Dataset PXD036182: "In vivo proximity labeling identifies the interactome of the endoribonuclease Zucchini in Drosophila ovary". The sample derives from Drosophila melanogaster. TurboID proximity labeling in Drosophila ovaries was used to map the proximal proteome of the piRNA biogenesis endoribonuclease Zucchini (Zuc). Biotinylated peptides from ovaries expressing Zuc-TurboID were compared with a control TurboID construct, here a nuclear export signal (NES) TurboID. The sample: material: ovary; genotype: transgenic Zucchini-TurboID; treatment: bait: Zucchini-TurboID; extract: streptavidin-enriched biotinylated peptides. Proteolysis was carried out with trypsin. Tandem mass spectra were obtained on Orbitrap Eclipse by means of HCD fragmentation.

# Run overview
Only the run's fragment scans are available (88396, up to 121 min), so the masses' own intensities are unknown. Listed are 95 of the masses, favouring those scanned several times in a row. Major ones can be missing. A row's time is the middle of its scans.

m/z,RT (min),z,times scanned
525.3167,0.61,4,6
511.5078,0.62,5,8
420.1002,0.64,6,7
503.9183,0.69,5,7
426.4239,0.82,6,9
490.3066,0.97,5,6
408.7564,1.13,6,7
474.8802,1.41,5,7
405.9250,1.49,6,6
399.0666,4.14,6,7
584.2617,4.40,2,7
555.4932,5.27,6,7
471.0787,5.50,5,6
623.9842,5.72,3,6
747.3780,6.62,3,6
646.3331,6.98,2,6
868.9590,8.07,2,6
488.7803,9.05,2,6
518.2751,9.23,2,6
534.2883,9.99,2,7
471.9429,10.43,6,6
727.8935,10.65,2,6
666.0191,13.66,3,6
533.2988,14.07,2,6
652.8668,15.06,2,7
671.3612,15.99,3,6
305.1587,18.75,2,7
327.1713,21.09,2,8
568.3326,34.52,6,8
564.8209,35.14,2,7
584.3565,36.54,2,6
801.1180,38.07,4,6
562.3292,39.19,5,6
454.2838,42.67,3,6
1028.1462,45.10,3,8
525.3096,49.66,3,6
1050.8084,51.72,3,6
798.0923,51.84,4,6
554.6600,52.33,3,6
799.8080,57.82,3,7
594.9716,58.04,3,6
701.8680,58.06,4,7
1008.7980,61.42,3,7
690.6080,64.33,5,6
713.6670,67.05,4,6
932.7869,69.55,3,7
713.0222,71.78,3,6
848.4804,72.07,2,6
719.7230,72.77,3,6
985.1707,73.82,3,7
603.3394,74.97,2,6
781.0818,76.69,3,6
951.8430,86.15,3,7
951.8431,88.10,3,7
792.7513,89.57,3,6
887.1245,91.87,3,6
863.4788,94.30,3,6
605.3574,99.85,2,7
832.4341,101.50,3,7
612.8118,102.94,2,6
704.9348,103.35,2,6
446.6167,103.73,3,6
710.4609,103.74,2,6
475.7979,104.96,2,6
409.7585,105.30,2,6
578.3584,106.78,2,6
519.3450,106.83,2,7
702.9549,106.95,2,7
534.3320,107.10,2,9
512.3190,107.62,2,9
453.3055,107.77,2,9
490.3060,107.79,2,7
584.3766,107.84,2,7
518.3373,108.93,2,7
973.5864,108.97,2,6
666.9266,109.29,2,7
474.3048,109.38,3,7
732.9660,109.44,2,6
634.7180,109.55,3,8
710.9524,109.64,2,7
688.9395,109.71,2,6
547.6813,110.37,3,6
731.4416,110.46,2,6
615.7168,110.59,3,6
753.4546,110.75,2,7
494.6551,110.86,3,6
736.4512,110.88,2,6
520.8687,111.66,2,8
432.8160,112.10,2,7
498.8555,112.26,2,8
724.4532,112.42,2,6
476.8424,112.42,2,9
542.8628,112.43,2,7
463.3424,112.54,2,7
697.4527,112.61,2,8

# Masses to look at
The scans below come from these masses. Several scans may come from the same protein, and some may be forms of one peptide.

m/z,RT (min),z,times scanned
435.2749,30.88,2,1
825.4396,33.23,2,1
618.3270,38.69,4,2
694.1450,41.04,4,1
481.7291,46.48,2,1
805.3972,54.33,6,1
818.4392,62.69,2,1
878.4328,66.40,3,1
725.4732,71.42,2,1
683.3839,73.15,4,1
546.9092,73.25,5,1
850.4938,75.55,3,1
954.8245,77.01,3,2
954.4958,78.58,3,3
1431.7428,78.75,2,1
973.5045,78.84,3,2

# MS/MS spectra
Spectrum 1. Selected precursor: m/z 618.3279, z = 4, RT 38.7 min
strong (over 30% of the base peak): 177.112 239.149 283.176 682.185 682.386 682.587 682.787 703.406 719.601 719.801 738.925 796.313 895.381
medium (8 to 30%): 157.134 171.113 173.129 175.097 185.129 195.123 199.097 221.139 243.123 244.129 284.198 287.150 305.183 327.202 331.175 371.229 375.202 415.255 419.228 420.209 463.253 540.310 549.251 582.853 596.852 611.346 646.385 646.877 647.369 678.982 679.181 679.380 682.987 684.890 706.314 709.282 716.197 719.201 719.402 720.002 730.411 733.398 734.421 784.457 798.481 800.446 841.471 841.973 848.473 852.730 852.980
What each peak is: {"305.183": "y3", "420.209": "y4", "549.251": "y5", "709.282": "y6", "796.313": "y7", "895.381": "y8", "185.129": "b2", "284.198": "b3", "540.310": "b10++", "596.852": "b11++", "646.385": "b12++", "703.406": "b13++", "738.925": "b14++", "730.411": "b14-NH3++", "157.134": "a2", "327.202": "int IVN"}
Call: AIVANFHRLGIVNAVVSC(+57.02)EDGTK
Probability: 99%
Protein: LD11307p (Dmel\CG8545, A1Z909)

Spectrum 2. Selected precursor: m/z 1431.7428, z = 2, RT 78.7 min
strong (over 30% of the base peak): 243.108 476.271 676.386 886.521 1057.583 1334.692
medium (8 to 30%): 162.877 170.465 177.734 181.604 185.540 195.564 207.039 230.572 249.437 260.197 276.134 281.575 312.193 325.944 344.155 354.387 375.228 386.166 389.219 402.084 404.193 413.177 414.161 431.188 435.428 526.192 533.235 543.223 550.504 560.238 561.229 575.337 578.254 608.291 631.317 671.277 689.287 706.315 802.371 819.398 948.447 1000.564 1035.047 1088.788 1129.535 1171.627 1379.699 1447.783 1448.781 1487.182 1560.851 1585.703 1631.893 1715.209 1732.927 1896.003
What each peak is: {"260.197": "y2", "375.228": "y3", "476.271": "y4", "575.337": "y5", "676.386": "y6", "886.521": "y8", "1000.564": "y9", "1057.583": "y10", "1171.627": "y11", "1334.692": "y12", "1447.783": "y13", "1560.851": "y14", "1631.893": "y15", "1732.927": "y16", "1896.003": "y17", "431.188": "b4", "578.254": "b5", "706.315": "b6", "819.398": "b7", "1129.535": "b9", "413.177": "b4-H2O", "414.161": "b4-NH3", "560.238": "b5-H2O", "561.229": "b5-NH3", "689.287": "b6-NH3", "802.371": "b7-NH3", "948.447": "b8-H2O", "243.108": "int NQ", "276.134": "int QF", "312.193": "int PIT", "344.155": "int TNQ", "389.219": "int FQI", "404.193": "int QFQ", "1448.781": "y13 isotope"}
Call: STNQFQIFYTALLYNGNPITVTDLK selected as M+1
Probability: 99%
Protein: V-type proton ATPase subunit S1 (VhaAC45, Q7JR49)

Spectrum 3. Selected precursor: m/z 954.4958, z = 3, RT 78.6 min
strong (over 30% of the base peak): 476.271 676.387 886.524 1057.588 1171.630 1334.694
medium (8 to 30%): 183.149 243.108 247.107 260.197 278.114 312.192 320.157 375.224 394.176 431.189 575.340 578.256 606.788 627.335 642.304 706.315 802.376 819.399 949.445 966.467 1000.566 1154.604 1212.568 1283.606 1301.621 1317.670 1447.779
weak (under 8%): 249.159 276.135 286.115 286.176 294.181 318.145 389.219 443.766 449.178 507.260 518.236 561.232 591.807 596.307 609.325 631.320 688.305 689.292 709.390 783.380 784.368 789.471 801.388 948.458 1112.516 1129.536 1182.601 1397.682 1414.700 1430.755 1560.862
What each peak is: {"260.197": "y2", "375.224": "y3", "476.271": "y4", "575.340": "y5", "676.387": "y6", "789.471": "y7", "886.524": "y8", "443.766": "y8++", "1000.566": "y9", "1057.588": "y10", "1171.630": "y11", "1334.694": "y12", "1447.779": "y13", "1560.862": "y14", "431.189": "b4", "578.256": "b5", "706.315": "b6", "819.399": "b7", "966.467": "b8", "1129.536": "b9", "1301.621": "b11", "1414.700": "b12", "1154.604": "y11-NH3", "1317.670": "y12-NH3", "1430.755": "y13-NH3", "561.232": "b5-NH3", "688.305": "b6-H2O", "689.292": "b6-NH3", "801.388": "b7-H2O", "802.376": "b7-NH3", "948.458": "b8-H2O", "949.445": "b8-NH3", "1212.568": "b10-H2O", "1283.606": "b11-H2O", "1397.682": "b12-NH3", "243.108": "int NQ", "276.135": "int QF", "278.114": "int YN", "286.115": "int NGN", "286.176": "int TAL", "294.181": "int PIT-H2O", "312.192": "int PIT", "389.219": "int FQI", "449.178": "int YNGN", "518.236": "int NQFQ", "627.335": "int PITVTD"}
Call: STNQFQIFYTALLYNGNPITVTDLK
Probability: 99%
Protein: V-type proton ATPase subunit S1 (VhaAC45, Q7JR49)

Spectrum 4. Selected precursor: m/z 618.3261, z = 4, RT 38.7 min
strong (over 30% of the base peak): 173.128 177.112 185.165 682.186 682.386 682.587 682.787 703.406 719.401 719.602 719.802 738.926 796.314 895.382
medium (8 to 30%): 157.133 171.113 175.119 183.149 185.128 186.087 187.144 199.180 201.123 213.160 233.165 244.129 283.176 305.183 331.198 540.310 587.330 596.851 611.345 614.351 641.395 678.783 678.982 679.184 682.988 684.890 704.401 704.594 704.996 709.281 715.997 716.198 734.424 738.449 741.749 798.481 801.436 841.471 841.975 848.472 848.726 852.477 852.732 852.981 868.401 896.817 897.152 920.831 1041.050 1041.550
Same precursor as scan 1 and at about the same time. The peaks in common include that scan's b10++, b11++, b13++, b14++, y3, y6, y7 and y8.
What each peak is: {"305.183": "y3", "709.281": "y6", "796.314": "y7", "895.382": "y8", "185.128": "b2", "540.310": "b10++", "596.851": "b11++", "703.406": "b13++", "738.926": "b14++", "157.133": "a2"}
Call: AIVANFHRLGIVNAVVSC(+57.02)EDGTK
Probability: 90%
Protein: LD11307p (Dmel\CG8545, A1Z909)

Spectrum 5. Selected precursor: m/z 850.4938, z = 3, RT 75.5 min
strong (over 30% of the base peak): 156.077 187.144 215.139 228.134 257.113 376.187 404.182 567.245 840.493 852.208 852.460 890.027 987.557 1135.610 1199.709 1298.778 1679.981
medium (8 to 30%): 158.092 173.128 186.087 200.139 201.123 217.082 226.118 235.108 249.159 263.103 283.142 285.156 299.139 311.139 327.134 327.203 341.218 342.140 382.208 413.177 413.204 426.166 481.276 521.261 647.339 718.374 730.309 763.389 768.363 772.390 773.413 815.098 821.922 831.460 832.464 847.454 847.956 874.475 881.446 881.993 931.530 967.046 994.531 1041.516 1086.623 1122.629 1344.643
What each peak is: {"874.475": "y7", "987.557": "y8", "1086.623": "y9", "1199.709": "y10", "1298.778": "y11", "1679.981": "y15", "840.493": "y15++", "890.027": "y16++", "215.139": "b2", "158.092": "y1-NH3", "413.204": "b4-H2O", "187.144": "a2", "283.142": "int PNA", "285.156": "int NAV", "327.203": "int NLV", "341.218": "int LNL", "382.208": "int VPNA", "481.276": "int PNAVV"}
Call: TLSELNLVPNAVVLVLTKEQVNR
Probability: 90%
Protein: UBX domain-containing protein 4 (CG8042-RB, E8NH00)

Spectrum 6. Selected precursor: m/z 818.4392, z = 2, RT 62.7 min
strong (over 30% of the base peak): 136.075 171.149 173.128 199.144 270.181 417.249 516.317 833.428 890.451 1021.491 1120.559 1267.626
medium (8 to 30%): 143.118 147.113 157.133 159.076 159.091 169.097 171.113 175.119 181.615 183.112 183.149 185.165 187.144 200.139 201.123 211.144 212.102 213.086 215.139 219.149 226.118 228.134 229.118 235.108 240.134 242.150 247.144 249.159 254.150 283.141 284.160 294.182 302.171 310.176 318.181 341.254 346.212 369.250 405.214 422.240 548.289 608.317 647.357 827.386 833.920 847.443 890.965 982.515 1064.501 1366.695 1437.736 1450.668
What each peak is: {"147.113": "y1", "294.182": "y2", "422.240": "y3", "608.317": "y4", "833.428": "y6", "890.451": "y7", "1021.491": "y8", "1120.559": "y9", "1267.626": "y10", "1366.695": "y11", "1437.736": "y12", "199.144": "b2", "270.181": "b3", "369.250": "b4", "516.317": "b5", "405.214": "y3-NH3", "171.149": "a2", "341.254": "a4", "143.118": "int VA-CO", "171.113": "int VA", "219.149": "int VF-CO", "226.118": "int PQ", "247.144": "int VF", "283.141": "int GPQ", "318.181": "int AVF", "346.212": "int VFV", "417.249": "int VAVF", "159.091": "imm W"}
Call: VVAVFVMGPQWQFK
Probability: 99%
Protein: Hyrax (hyx, Q9VHI1)

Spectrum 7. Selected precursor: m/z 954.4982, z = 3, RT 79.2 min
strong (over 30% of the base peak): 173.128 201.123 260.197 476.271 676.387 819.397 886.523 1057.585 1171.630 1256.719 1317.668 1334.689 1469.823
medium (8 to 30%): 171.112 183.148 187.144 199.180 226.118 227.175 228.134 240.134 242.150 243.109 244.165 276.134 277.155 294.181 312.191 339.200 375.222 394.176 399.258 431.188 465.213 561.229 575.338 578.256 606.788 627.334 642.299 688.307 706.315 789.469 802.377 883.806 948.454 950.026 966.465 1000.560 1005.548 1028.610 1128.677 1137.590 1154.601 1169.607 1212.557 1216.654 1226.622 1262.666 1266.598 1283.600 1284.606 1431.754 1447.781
The same precursor as scan 3. The peaks in common include that scan's y6, y7, y8, y9, y10, y11, y12 and y13.
What each peak is: {"260.197": "y2", "375.222": "y3", "476.271": "y4", "575.338": "y5", "676.387": "y6", "789.469": "y7", "886.523": "y8", "1000.560": "y9", "1057.585": "y10", "1171.630": "y11", "1334.689": "y12", "1447.781": "y13", "431.188": "b4", "578.256": "b5", "706.315": "b6", "819.397": "b7", "966.465": "b8", "1154.601": "y11-NH3", "1317.668": "y12-NH3", "561.229": "b5-NH3", "688.307": "b6-H2O", "802.377": "b7-NH3", "948.454": "b8-H2O", "1212.557": "b10-H2O", "1283.600": "b11-H2O", "173.128": "int TV-CO", "199.180": "int LL-CO", "201.123": "int TV", "227.175": "int LL", "242.150": "int QI", "243.109": "int NQ", "276.134": "int QF", "277.155": "int LY", "294.181": "int PIT-H2O", "312.191": "int PIT", "399.258": "int TALL", "627.334": "int PITVTD", "1284.606": "b11-H2O isotope"}
Call: STNQFQIFYTALLYNGNPITVTDLK
Probability: 99%
Protein: V-type proton ATPase subunit S1 (VhaAC45, Q7JR49)

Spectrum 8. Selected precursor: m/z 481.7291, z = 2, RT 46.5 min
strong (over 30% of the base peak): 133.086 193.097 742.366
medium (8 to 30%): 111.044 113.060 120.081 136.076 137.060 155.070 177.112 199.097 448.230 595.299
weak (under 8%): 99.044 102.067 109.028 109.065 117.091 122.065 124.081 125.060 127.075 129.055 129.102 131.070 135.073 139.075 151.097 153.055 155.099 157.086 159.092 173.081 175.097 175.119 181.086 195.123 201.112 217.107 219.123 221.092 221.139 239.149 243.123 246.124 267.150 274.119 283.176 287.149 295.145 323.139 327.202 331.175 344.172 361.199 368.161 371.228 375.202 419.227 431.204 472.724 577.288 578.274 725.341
What each peak is: {"175.119": "y1", "361.199": "y2", "448.230": "y3", "595.299": "y4", "742.366": "y5", "221.092": "b2", "368.161": "b3", "344.172": "y2-NH3", "431.204": "y3-NH3", "577.288": "y4-H2O", "578.274": "y4-NH3", "725.341": "y5-NH3", "193.097": "a2", "472.724": "parent-H2O++", "120.081": "imm F", "136.076": "imm Y", "159.092": "imm W"}
Call: GYFFSWR
Probability: 99%
Protein: LD12305p (Dmel\CG4115, Q9VGA3)

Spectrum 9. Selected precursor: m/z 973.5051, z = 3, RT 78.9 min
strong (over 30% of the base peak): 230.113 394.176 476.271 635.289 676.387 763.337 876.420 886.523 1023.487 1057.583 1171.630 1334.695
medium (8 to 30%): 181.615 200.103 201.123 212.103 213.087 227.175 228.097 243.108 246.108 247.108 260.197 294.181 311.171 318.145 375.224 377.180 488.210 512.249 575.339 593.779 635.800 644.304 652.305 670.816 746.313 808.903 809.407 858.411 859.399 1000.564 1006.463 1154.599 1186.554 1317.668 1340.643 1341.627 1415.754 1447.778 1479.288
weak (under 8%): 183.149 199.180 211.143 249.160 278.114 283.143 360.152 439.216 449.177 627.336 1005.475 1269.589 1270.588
What each peak is: {"260.197": "y2", "375.224": "y3", "476.271": "y4", "575.339": "y5", "676.387": "y6", "886.523": "y8", "1000.564": "y9", "1057.583": "y10", "1171.630": "y11", "1334.695": "y12", "1447.778": "y13", "246.108": "b2", "360.152": "b3", "488.210": "b4", "763.337": "b6", "876.420": "b7", "1023.487": "b8", "1186.554": "b9", "1154.599": "y11-NH3", "1317.668": "y12-NH3", "228.097": "b2-H2O", "746.313": "b6-NH3", "858.411": "b7-H2O", "859.399": "b7-NH3", "1005.475": "b8-H2O", "1006.463": "b8-NH3", "1269.589": "b10-H2O", "183.149": "int PI-CO", "199.180": "int LL-CO", "201.123": "int TV", "211.143": "int PI", "212.103": "int NP", "227.175": "int LL", "243.108": "int NQ", "278.114": "int YN", "449.177": "int YNGN", "627.336": "int PITVTD", "1270.588": "b10-H2O isotope"}
Call: (+57.02)-STNQFQIFYTALLYNGNPITVTDLK
Probability: 40%
Next best: anything else - 60%
Protein: V-type proton ATPase subunit S1 (VhaAC45, Q7JR49), if the peptide is right

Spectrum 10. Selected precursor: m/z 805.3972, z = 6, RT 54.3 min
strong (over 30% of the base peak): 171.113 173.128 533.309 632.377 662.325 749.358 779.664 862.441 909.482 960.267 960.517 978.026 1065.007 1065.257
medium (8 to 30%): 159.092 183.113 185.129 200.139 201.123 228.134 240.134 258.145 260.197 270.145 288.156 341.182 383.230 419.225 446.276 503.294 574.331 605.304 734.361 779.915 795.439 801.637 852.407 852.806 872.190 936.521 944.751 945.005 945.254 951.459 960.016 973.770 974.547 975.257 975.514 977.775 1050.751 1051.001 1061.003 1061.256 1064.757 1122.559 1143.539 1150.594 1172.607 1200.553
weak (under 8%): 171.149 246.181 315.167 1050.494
What each peak is: -
Call: no reliable match

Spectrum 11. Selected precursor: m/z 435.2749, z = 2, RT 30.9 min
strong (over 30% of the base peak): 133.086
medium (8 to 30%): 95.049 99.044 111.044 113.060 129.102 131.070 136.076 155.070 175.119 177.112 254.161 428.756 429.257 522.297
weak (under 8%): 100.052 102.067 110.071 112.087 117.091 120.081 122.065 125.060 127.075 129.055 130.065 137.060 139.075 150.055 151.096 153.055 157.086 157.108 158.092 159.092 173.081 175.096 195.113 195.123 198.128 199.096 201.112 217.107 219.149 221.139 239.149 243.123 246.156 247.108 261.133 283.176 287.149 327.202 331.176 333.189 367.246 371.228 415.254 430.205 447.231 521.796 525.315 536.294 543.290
What each peak is: {"175.119": "y1", "246.156": "y2", "371.228": "y7++", "283.176": "b3", "157.108": "y1-H2O", "158.092": "y1-NH3", "112.087": "imm R-NH3"}
Call: KGPGRKAR
Probability: 50%
Next best: anything else - 50%
Protein: LD11307p (Dmel\CG8545, A1Z909), if the peptide is right

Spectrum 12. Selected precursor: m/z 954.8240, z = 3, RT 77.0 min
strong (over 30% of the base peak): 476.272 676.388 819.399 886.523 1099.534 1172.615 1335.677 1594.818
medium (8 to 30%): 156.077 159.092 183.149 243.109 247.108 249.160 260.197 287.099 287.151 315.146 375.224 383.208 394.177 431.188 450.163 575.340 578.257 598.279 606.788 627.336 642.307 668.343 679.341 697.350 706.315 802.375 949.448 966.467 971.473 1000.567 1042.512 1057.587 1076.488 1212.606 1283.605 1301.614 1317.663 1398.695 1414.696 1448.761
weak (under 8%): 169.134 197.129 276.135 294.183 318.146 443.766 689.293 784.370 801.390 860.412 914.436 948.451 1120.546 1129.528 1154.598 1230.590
Compared with scan 7, the neutral mass is about 0.98 Da heavier. Recurring here: that scan's y2, y3, y4, y5, y6, y8, y9 and y10. Shifted by that mass: that scan's y11 to 1172.615, y12 to 1335.677, y13 to 1448.761.
What each peak is: {"260.197": "y2", "375.224": "y3", "476.272": "y4", "575.340": "y5", "676.388": "y6", "886.523": "y8", "443.766": "y8++", "1000.567": "y9", "1057.587": "y10", "1172.615": "y11", "1335.677": "y12", "668.343": "y12++", "1448.761": "y13", "431.188": "b4", "578.257": "b5", "706.315": "b6", "819.399": "b7", "966.467": "b8", "1129.528": "b9", "1301.614": "b11", "1414.696": "b12", "1154.598": "y11-H2O", "1317.663": "y12-H2O", "689.293": "b6-NH3", "801.390": "b7-H2O", "802.375": "b7-NH3", "948.451": "b8-H2O", "949.448": "b8-NH3", "1283.605": "b11-H2O", "243.109": "int NQ", "276.135": "int QF", "287.099": "int N(+0.98)GN", "450.163": "int YN(+0.98)GN", "627.336": "int PITVTD"}
Call: STNQFQIFYTALLYN(+0.98)GNPITVTDLK
Probability: 99%
Protein: V-type proton ATPase subunit S1 (VhaAC45, Q7JR49)

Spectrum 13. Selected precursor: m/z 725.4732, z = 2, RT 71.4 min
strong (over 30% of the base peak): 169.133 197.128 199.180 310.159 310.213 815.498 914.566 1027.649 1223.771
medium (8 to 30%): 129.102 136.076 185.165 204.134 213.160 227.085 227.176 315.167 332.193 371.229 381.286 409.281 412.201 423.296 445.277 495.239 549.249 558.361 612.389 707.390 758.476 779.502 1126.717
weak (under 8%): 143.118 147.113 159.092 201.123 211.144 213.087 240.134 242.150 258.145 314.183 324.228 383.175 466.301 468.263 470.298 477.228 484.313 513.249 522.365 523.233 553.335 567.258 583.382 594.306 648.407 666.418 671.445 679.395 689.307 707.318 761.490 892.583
What each peak is: {"147.113": "y1", "204.134": "y2", "332.193": "y3", "445.277": "y4", "558.361": "y5", "671.445": "y6", "758.476": "y7", "815.498": "y8", "914.566": "y9", "1027.649": "y10", "1126.717": "y11", "1223.771": "y12", "612.389": "y12++", "227.176": "b2", "324.228": "b3", "423.296": "b4", "779.502": "b8", "892.583": "b9", "129.102": "y1-H2O", "314.183": "y3-H2O", "315.167": "y3-NH3", "371.229": "y7-NH3++", "761.490": "b8-H2O", "199.180": "a2", "169.133": "int PV-CO", "185.165": "int VL-CO", "197.128": "int PV", "201.123": "int SI", "211.144": "int IP", "213.160": "int VL", "240.134": "int GSI-H2O", "242.150": "int IQ", "258.145": "int GSI", "310.213": "int IPV", "409.281": "int PVLV", "466.301": "int PVLVG", "553.335": "int PVLVGS"}
Call: LIPVLVGSILIQGK
Probability: 99%
Protein: Adenosine 3'-phospho 5'-phosphosulfate transporter 2 (Papst2, Q9VVD9)

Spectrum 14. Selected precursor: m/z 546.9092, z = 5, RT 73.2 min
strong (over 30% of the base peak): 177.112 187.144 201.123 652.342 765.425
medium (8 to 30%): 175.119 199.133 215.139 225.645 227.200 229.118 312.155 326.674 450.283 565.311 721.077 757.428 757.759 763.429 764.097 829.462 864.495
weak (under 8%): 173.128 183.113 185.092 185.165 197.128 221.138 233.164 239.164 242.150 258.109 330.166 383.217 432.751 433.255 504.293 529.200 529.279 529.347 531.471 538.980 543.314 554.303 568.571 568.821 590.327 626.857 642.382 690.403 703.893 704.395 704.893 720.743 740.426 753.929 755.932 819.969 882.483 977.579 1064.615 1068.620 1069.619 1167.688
What each peak is: {"175.119": "y1", "450.283": "y3", "225.645": "y3++", "565.311": "y4", "652.342": "y5", "326.674": "y5++", "765.425": "y6", "383.217": "y6++", "864.495": "y7", "432.751": "y7++", "977.579": "y8", "1064.615": "y9", "720.743": "y18+++", "763.429": "y19+++", "229.118": "b2", "330.166": "b3", "433.255": "y3-NH3", "312.155": "b3-H2O", "201.123": "a2", "187.144": "int LT-CO", "197.128": "int LT-H2O", "215.139": "int LT", "242.150": "int LQ", "258.109": "int QE", "721.077": "y18+++ isotope"}
Call: DLTLQEVQQRIKDVSLVLSDFKR
Probability: 99%
Protein: LD11307p (Dmel\CG8545, A1Z909)

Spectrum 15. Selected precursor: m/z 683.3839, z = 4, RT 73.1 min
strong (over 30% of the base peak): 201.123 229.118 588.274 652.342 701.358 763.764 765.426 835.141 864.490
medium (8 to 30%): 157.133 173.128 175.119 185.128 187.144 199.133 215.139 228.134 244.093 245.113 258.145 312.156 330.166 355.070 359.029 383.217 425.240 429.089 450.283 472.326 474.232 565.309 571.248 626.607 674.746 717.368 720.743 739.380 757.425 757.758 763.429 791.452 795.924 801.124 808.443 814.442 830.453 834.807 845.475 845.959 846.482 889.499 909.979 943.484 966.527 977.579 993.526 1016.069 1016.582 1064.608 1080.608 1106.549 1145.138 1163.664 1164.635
Same neutral mass as scan 14, at another charge and at about the same time. The peaks in common include that scan's y5, y6, y6++, y7, y8, y9, y18+++ and y19+++.
What each peak is: {"175.119": "y1", "450.283": "y3", "565.309": "y4", "652.342": "y5", "765.426": "y6", "383.217": "y6++", "864.490": "y7", "977.579": "y8", "1064.608": "y9", "1080.608": "y18++", "720.743": "y18+++", "763.429": "y19+++", "801.124": "y20+++", "834.807": "y21+++", "229.118": "b2", "330.166": "b3", "846.482": "y7-H2O", "312.156": "b3-H2O", "425.240": "b4-H2O", "201.123": "a2", "187.144": "int LT-CO", "215.139": "int LT", "228.134": "int VQ", "763.764": "y19+++ isotope", "835.141": "y21+++ isotope"}
Call: DLTLQEVQQRIKDVSLVLSDFKR
Probability: 99%
Protein: LD11307p (Dmel\CG8545, A1Z909)

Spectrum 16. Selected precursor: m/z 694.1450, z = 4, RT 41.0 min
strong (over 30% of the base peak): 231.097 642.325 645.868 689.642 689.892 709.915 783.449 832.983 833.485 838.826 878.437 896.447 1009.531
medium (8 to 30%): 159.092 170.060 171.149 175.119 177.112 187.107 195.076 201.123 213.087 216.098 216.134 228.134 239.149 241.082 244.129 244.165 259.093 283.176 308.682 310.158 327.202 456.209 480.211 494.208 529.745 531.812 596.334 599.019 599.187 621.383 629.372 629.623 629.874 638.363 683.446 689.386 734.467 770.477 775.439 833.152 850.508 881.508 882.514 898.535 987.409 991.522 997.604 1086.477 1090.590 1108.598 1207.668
What each peak is: {"175.119": "y1", "896.447": "y7", "1009.531": "y8", "1108.598": "y9", "1207.668": "y10", "833.485": "b15++", "775.439": "b21+++", "689.642": "parent-H2O++++", "689.892": "parent-NH3++++"}
Call: (+42.01)-VVKKIKAMVQQGVDVVLFQNGQFR
Probability: 50%
Next best: VVK(+42.01)KIKAMVQQGVDVVLFQNGQFR - 15%; VVKK(+42.01)IKAMVQQGVDVVLFQNGQFR - 10%; VVKKIK(+42.01)AMVQQGVDVVLFQNGQFR - 10%
Protein: Phosrestin-2 (Arr1, P15372)

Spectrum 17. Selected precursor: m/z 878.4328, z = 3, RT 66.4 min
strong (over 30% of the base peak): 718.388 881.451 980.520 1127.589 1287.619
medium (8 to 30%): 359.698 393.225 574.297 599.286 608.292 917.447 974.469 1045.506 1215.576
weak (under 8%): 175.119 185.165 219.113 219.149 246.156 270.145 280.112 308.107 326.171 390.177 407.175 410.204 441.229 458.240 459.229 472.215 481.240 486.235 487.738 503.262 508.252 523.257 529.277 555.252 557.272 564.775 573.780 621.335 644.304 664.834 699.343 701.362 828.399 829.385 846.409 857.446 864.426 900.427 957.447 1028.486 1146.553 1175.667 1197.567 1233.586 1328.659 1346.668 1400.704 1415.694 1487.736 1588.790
What each peak is: -
Call: unknown

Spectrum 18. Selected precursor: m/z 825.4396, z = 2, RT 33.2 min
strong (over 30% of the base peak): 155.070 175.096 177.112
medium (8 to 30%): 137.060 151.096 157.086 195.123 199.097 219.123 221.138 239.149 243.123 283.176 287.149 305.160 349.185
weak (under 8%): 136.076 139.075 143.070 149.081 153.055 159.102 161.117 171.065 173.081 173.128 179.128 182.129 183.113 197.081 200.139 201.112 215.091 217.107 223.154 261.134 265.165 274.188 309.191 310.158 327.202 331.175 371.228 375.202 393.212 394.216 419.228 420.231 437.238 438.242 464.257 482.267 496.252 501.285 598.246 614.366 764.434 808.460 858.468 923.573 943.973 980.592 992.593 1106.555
What each peak is: -
Call: none found

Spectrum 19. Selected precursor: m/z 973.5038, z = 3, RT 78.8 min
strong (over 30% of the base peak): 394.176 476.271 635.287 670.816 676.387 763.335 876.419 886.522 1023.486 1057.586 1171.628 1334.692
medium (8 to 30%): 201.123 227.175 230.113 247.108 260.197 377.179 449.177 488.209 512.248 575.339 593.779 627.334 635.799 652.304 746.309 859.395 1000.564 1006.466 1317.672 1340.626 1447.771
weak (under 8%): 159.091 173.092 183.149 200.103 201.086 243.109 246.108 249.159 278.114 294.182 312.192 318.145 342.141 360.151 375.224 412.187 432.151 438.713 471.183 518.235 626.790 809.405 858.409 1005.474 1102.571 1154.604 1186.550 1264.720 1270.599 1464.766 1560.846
Relative to scan 7, the neutral mass is about 57.02 Da heavier. Shared peaks include scan 7's y5, y6, y8, y9, y10, y11, y12 and y13. Shifted by that mass: that scan's b4 to 488.209, b6 to 763.335, b7 to 876.419, b8 to 1023.486.
What each peak is: {"260.197": "y2", "375.224": "y3", "476.271": "y4", "575.339": "y5", "676.387": "y6", "886.522": "y8", "1000.564": "y9", "1057.586": "y10", "1171.628": "y11", "1334.692": "y12", "1447.771": "y13", "246.108": "b2", "360.151": "b3", "488.209": "b4", "763.335": "b6", "876.419": "b7", "1023.486": "b8", "1186.550": "b9", "1154.604": "y11-NH3", "1317.672": "y12-NH3", "342.141": "b3-H2O", "471.183": "b4-NH3", "746.309": "b6-NH3", "858.409": "b7-H2O", "859.395": "b7-NH3", "1005.474": "b8-H2O", "1006.466": "b8-NH3", "1340.626": "b11-H2O", "173.092": "int TA", "201.123": "int TV", "227.175": "int LL", "243.109": "int NQ", "278.114": "int YN", "294.182": "int PIT-H2O", "312.192": "int PIT", "394.176": "int FYT-H2O", "412.187": "int FYT", "449.177": "int YNGN", "518.235": "int NQFQ", "627.334": "int PITVTD"}
Call: (+57.02)-STNQFQIFYTALLYNGNPITVTDLK
Probability: 55%
Next best: anything else - 45%
Protein: V-type proton ATPase subunit S1 (VhaAC45, Q7JR49), if the peptide is right

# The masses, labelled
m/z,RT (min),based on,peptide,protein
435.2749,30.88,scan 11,KGPGRKAR (uncertain),"LD11307p (A1Z909), if the peptide is right"
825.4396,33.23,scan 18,unknown,-
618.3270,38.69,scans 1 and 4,AIVANFHRLGIVNAVVSC(+57.02)EDGTK,LD11307p (A1Z909)
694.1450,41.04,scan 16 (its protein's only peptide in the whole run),(+42.01)-VVKKIKAMVQQGVDVVLFQNGQFR (site uncertain),Arr1 (rests on one peptide)
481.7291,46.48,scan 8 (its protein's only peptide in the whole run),GYFFSWR,LD12305p (Q9VGA3) (rests on one peptide)
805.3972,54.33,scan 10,unknown,-
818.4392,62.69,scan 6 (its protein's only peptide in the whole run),VVAVFVMGPQWQFK,hyx (rests on one peptide)
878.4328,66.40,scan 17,unknown,-
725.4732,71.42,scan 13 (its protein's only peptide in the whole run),LIPVLVGSILIQGK,Papst2 (rests on one peptide)
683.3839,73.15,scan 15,DLTLQEVQQRIKDVSLVLSDFKR,LD11307p (A1Z909)
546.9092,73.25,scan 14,DLTLQEVQQRIKDVSLVLSDFKR,LD11307p (A1Z909)
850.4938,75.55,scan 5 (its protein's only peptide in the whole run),TLSELNLVPNAVVLVLTKEQVNR,UBX domain-containing protein 4 (E8NH00) (rests on one peptide)
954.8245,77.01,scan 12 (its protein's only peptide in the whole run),STNQFQIFYTALLYN(+0.98)GNPITVTDLK,VhaAC45 (rests on one peptide)
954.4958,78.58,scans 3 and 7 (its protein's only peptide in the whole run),STNQFQIFYTALLYNGNPITVTDLK,VhaAC45 (rests on one peptide)
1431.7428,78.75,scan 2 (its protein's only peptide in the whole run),STNQFQIFYTALLYNGNPITVTDLK selected as M+1,VhaAC45 (rests on one peptide)
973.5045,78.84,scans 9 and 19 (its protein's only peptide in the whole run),(+57.02)-STNQFQIFYTALLYNGNPITVTDLK (uncertain),"VhaAC45, if the peptide is right (rests on one peptide)"

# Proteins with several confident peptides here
- Scans 1, 4, 14 and 15: 2 peptides of LD11307p (Dmel\CG8545, A1Z909). These scans cover residues 284-306 and 475-497 of its 891 residues. Scan 11 may belong here too.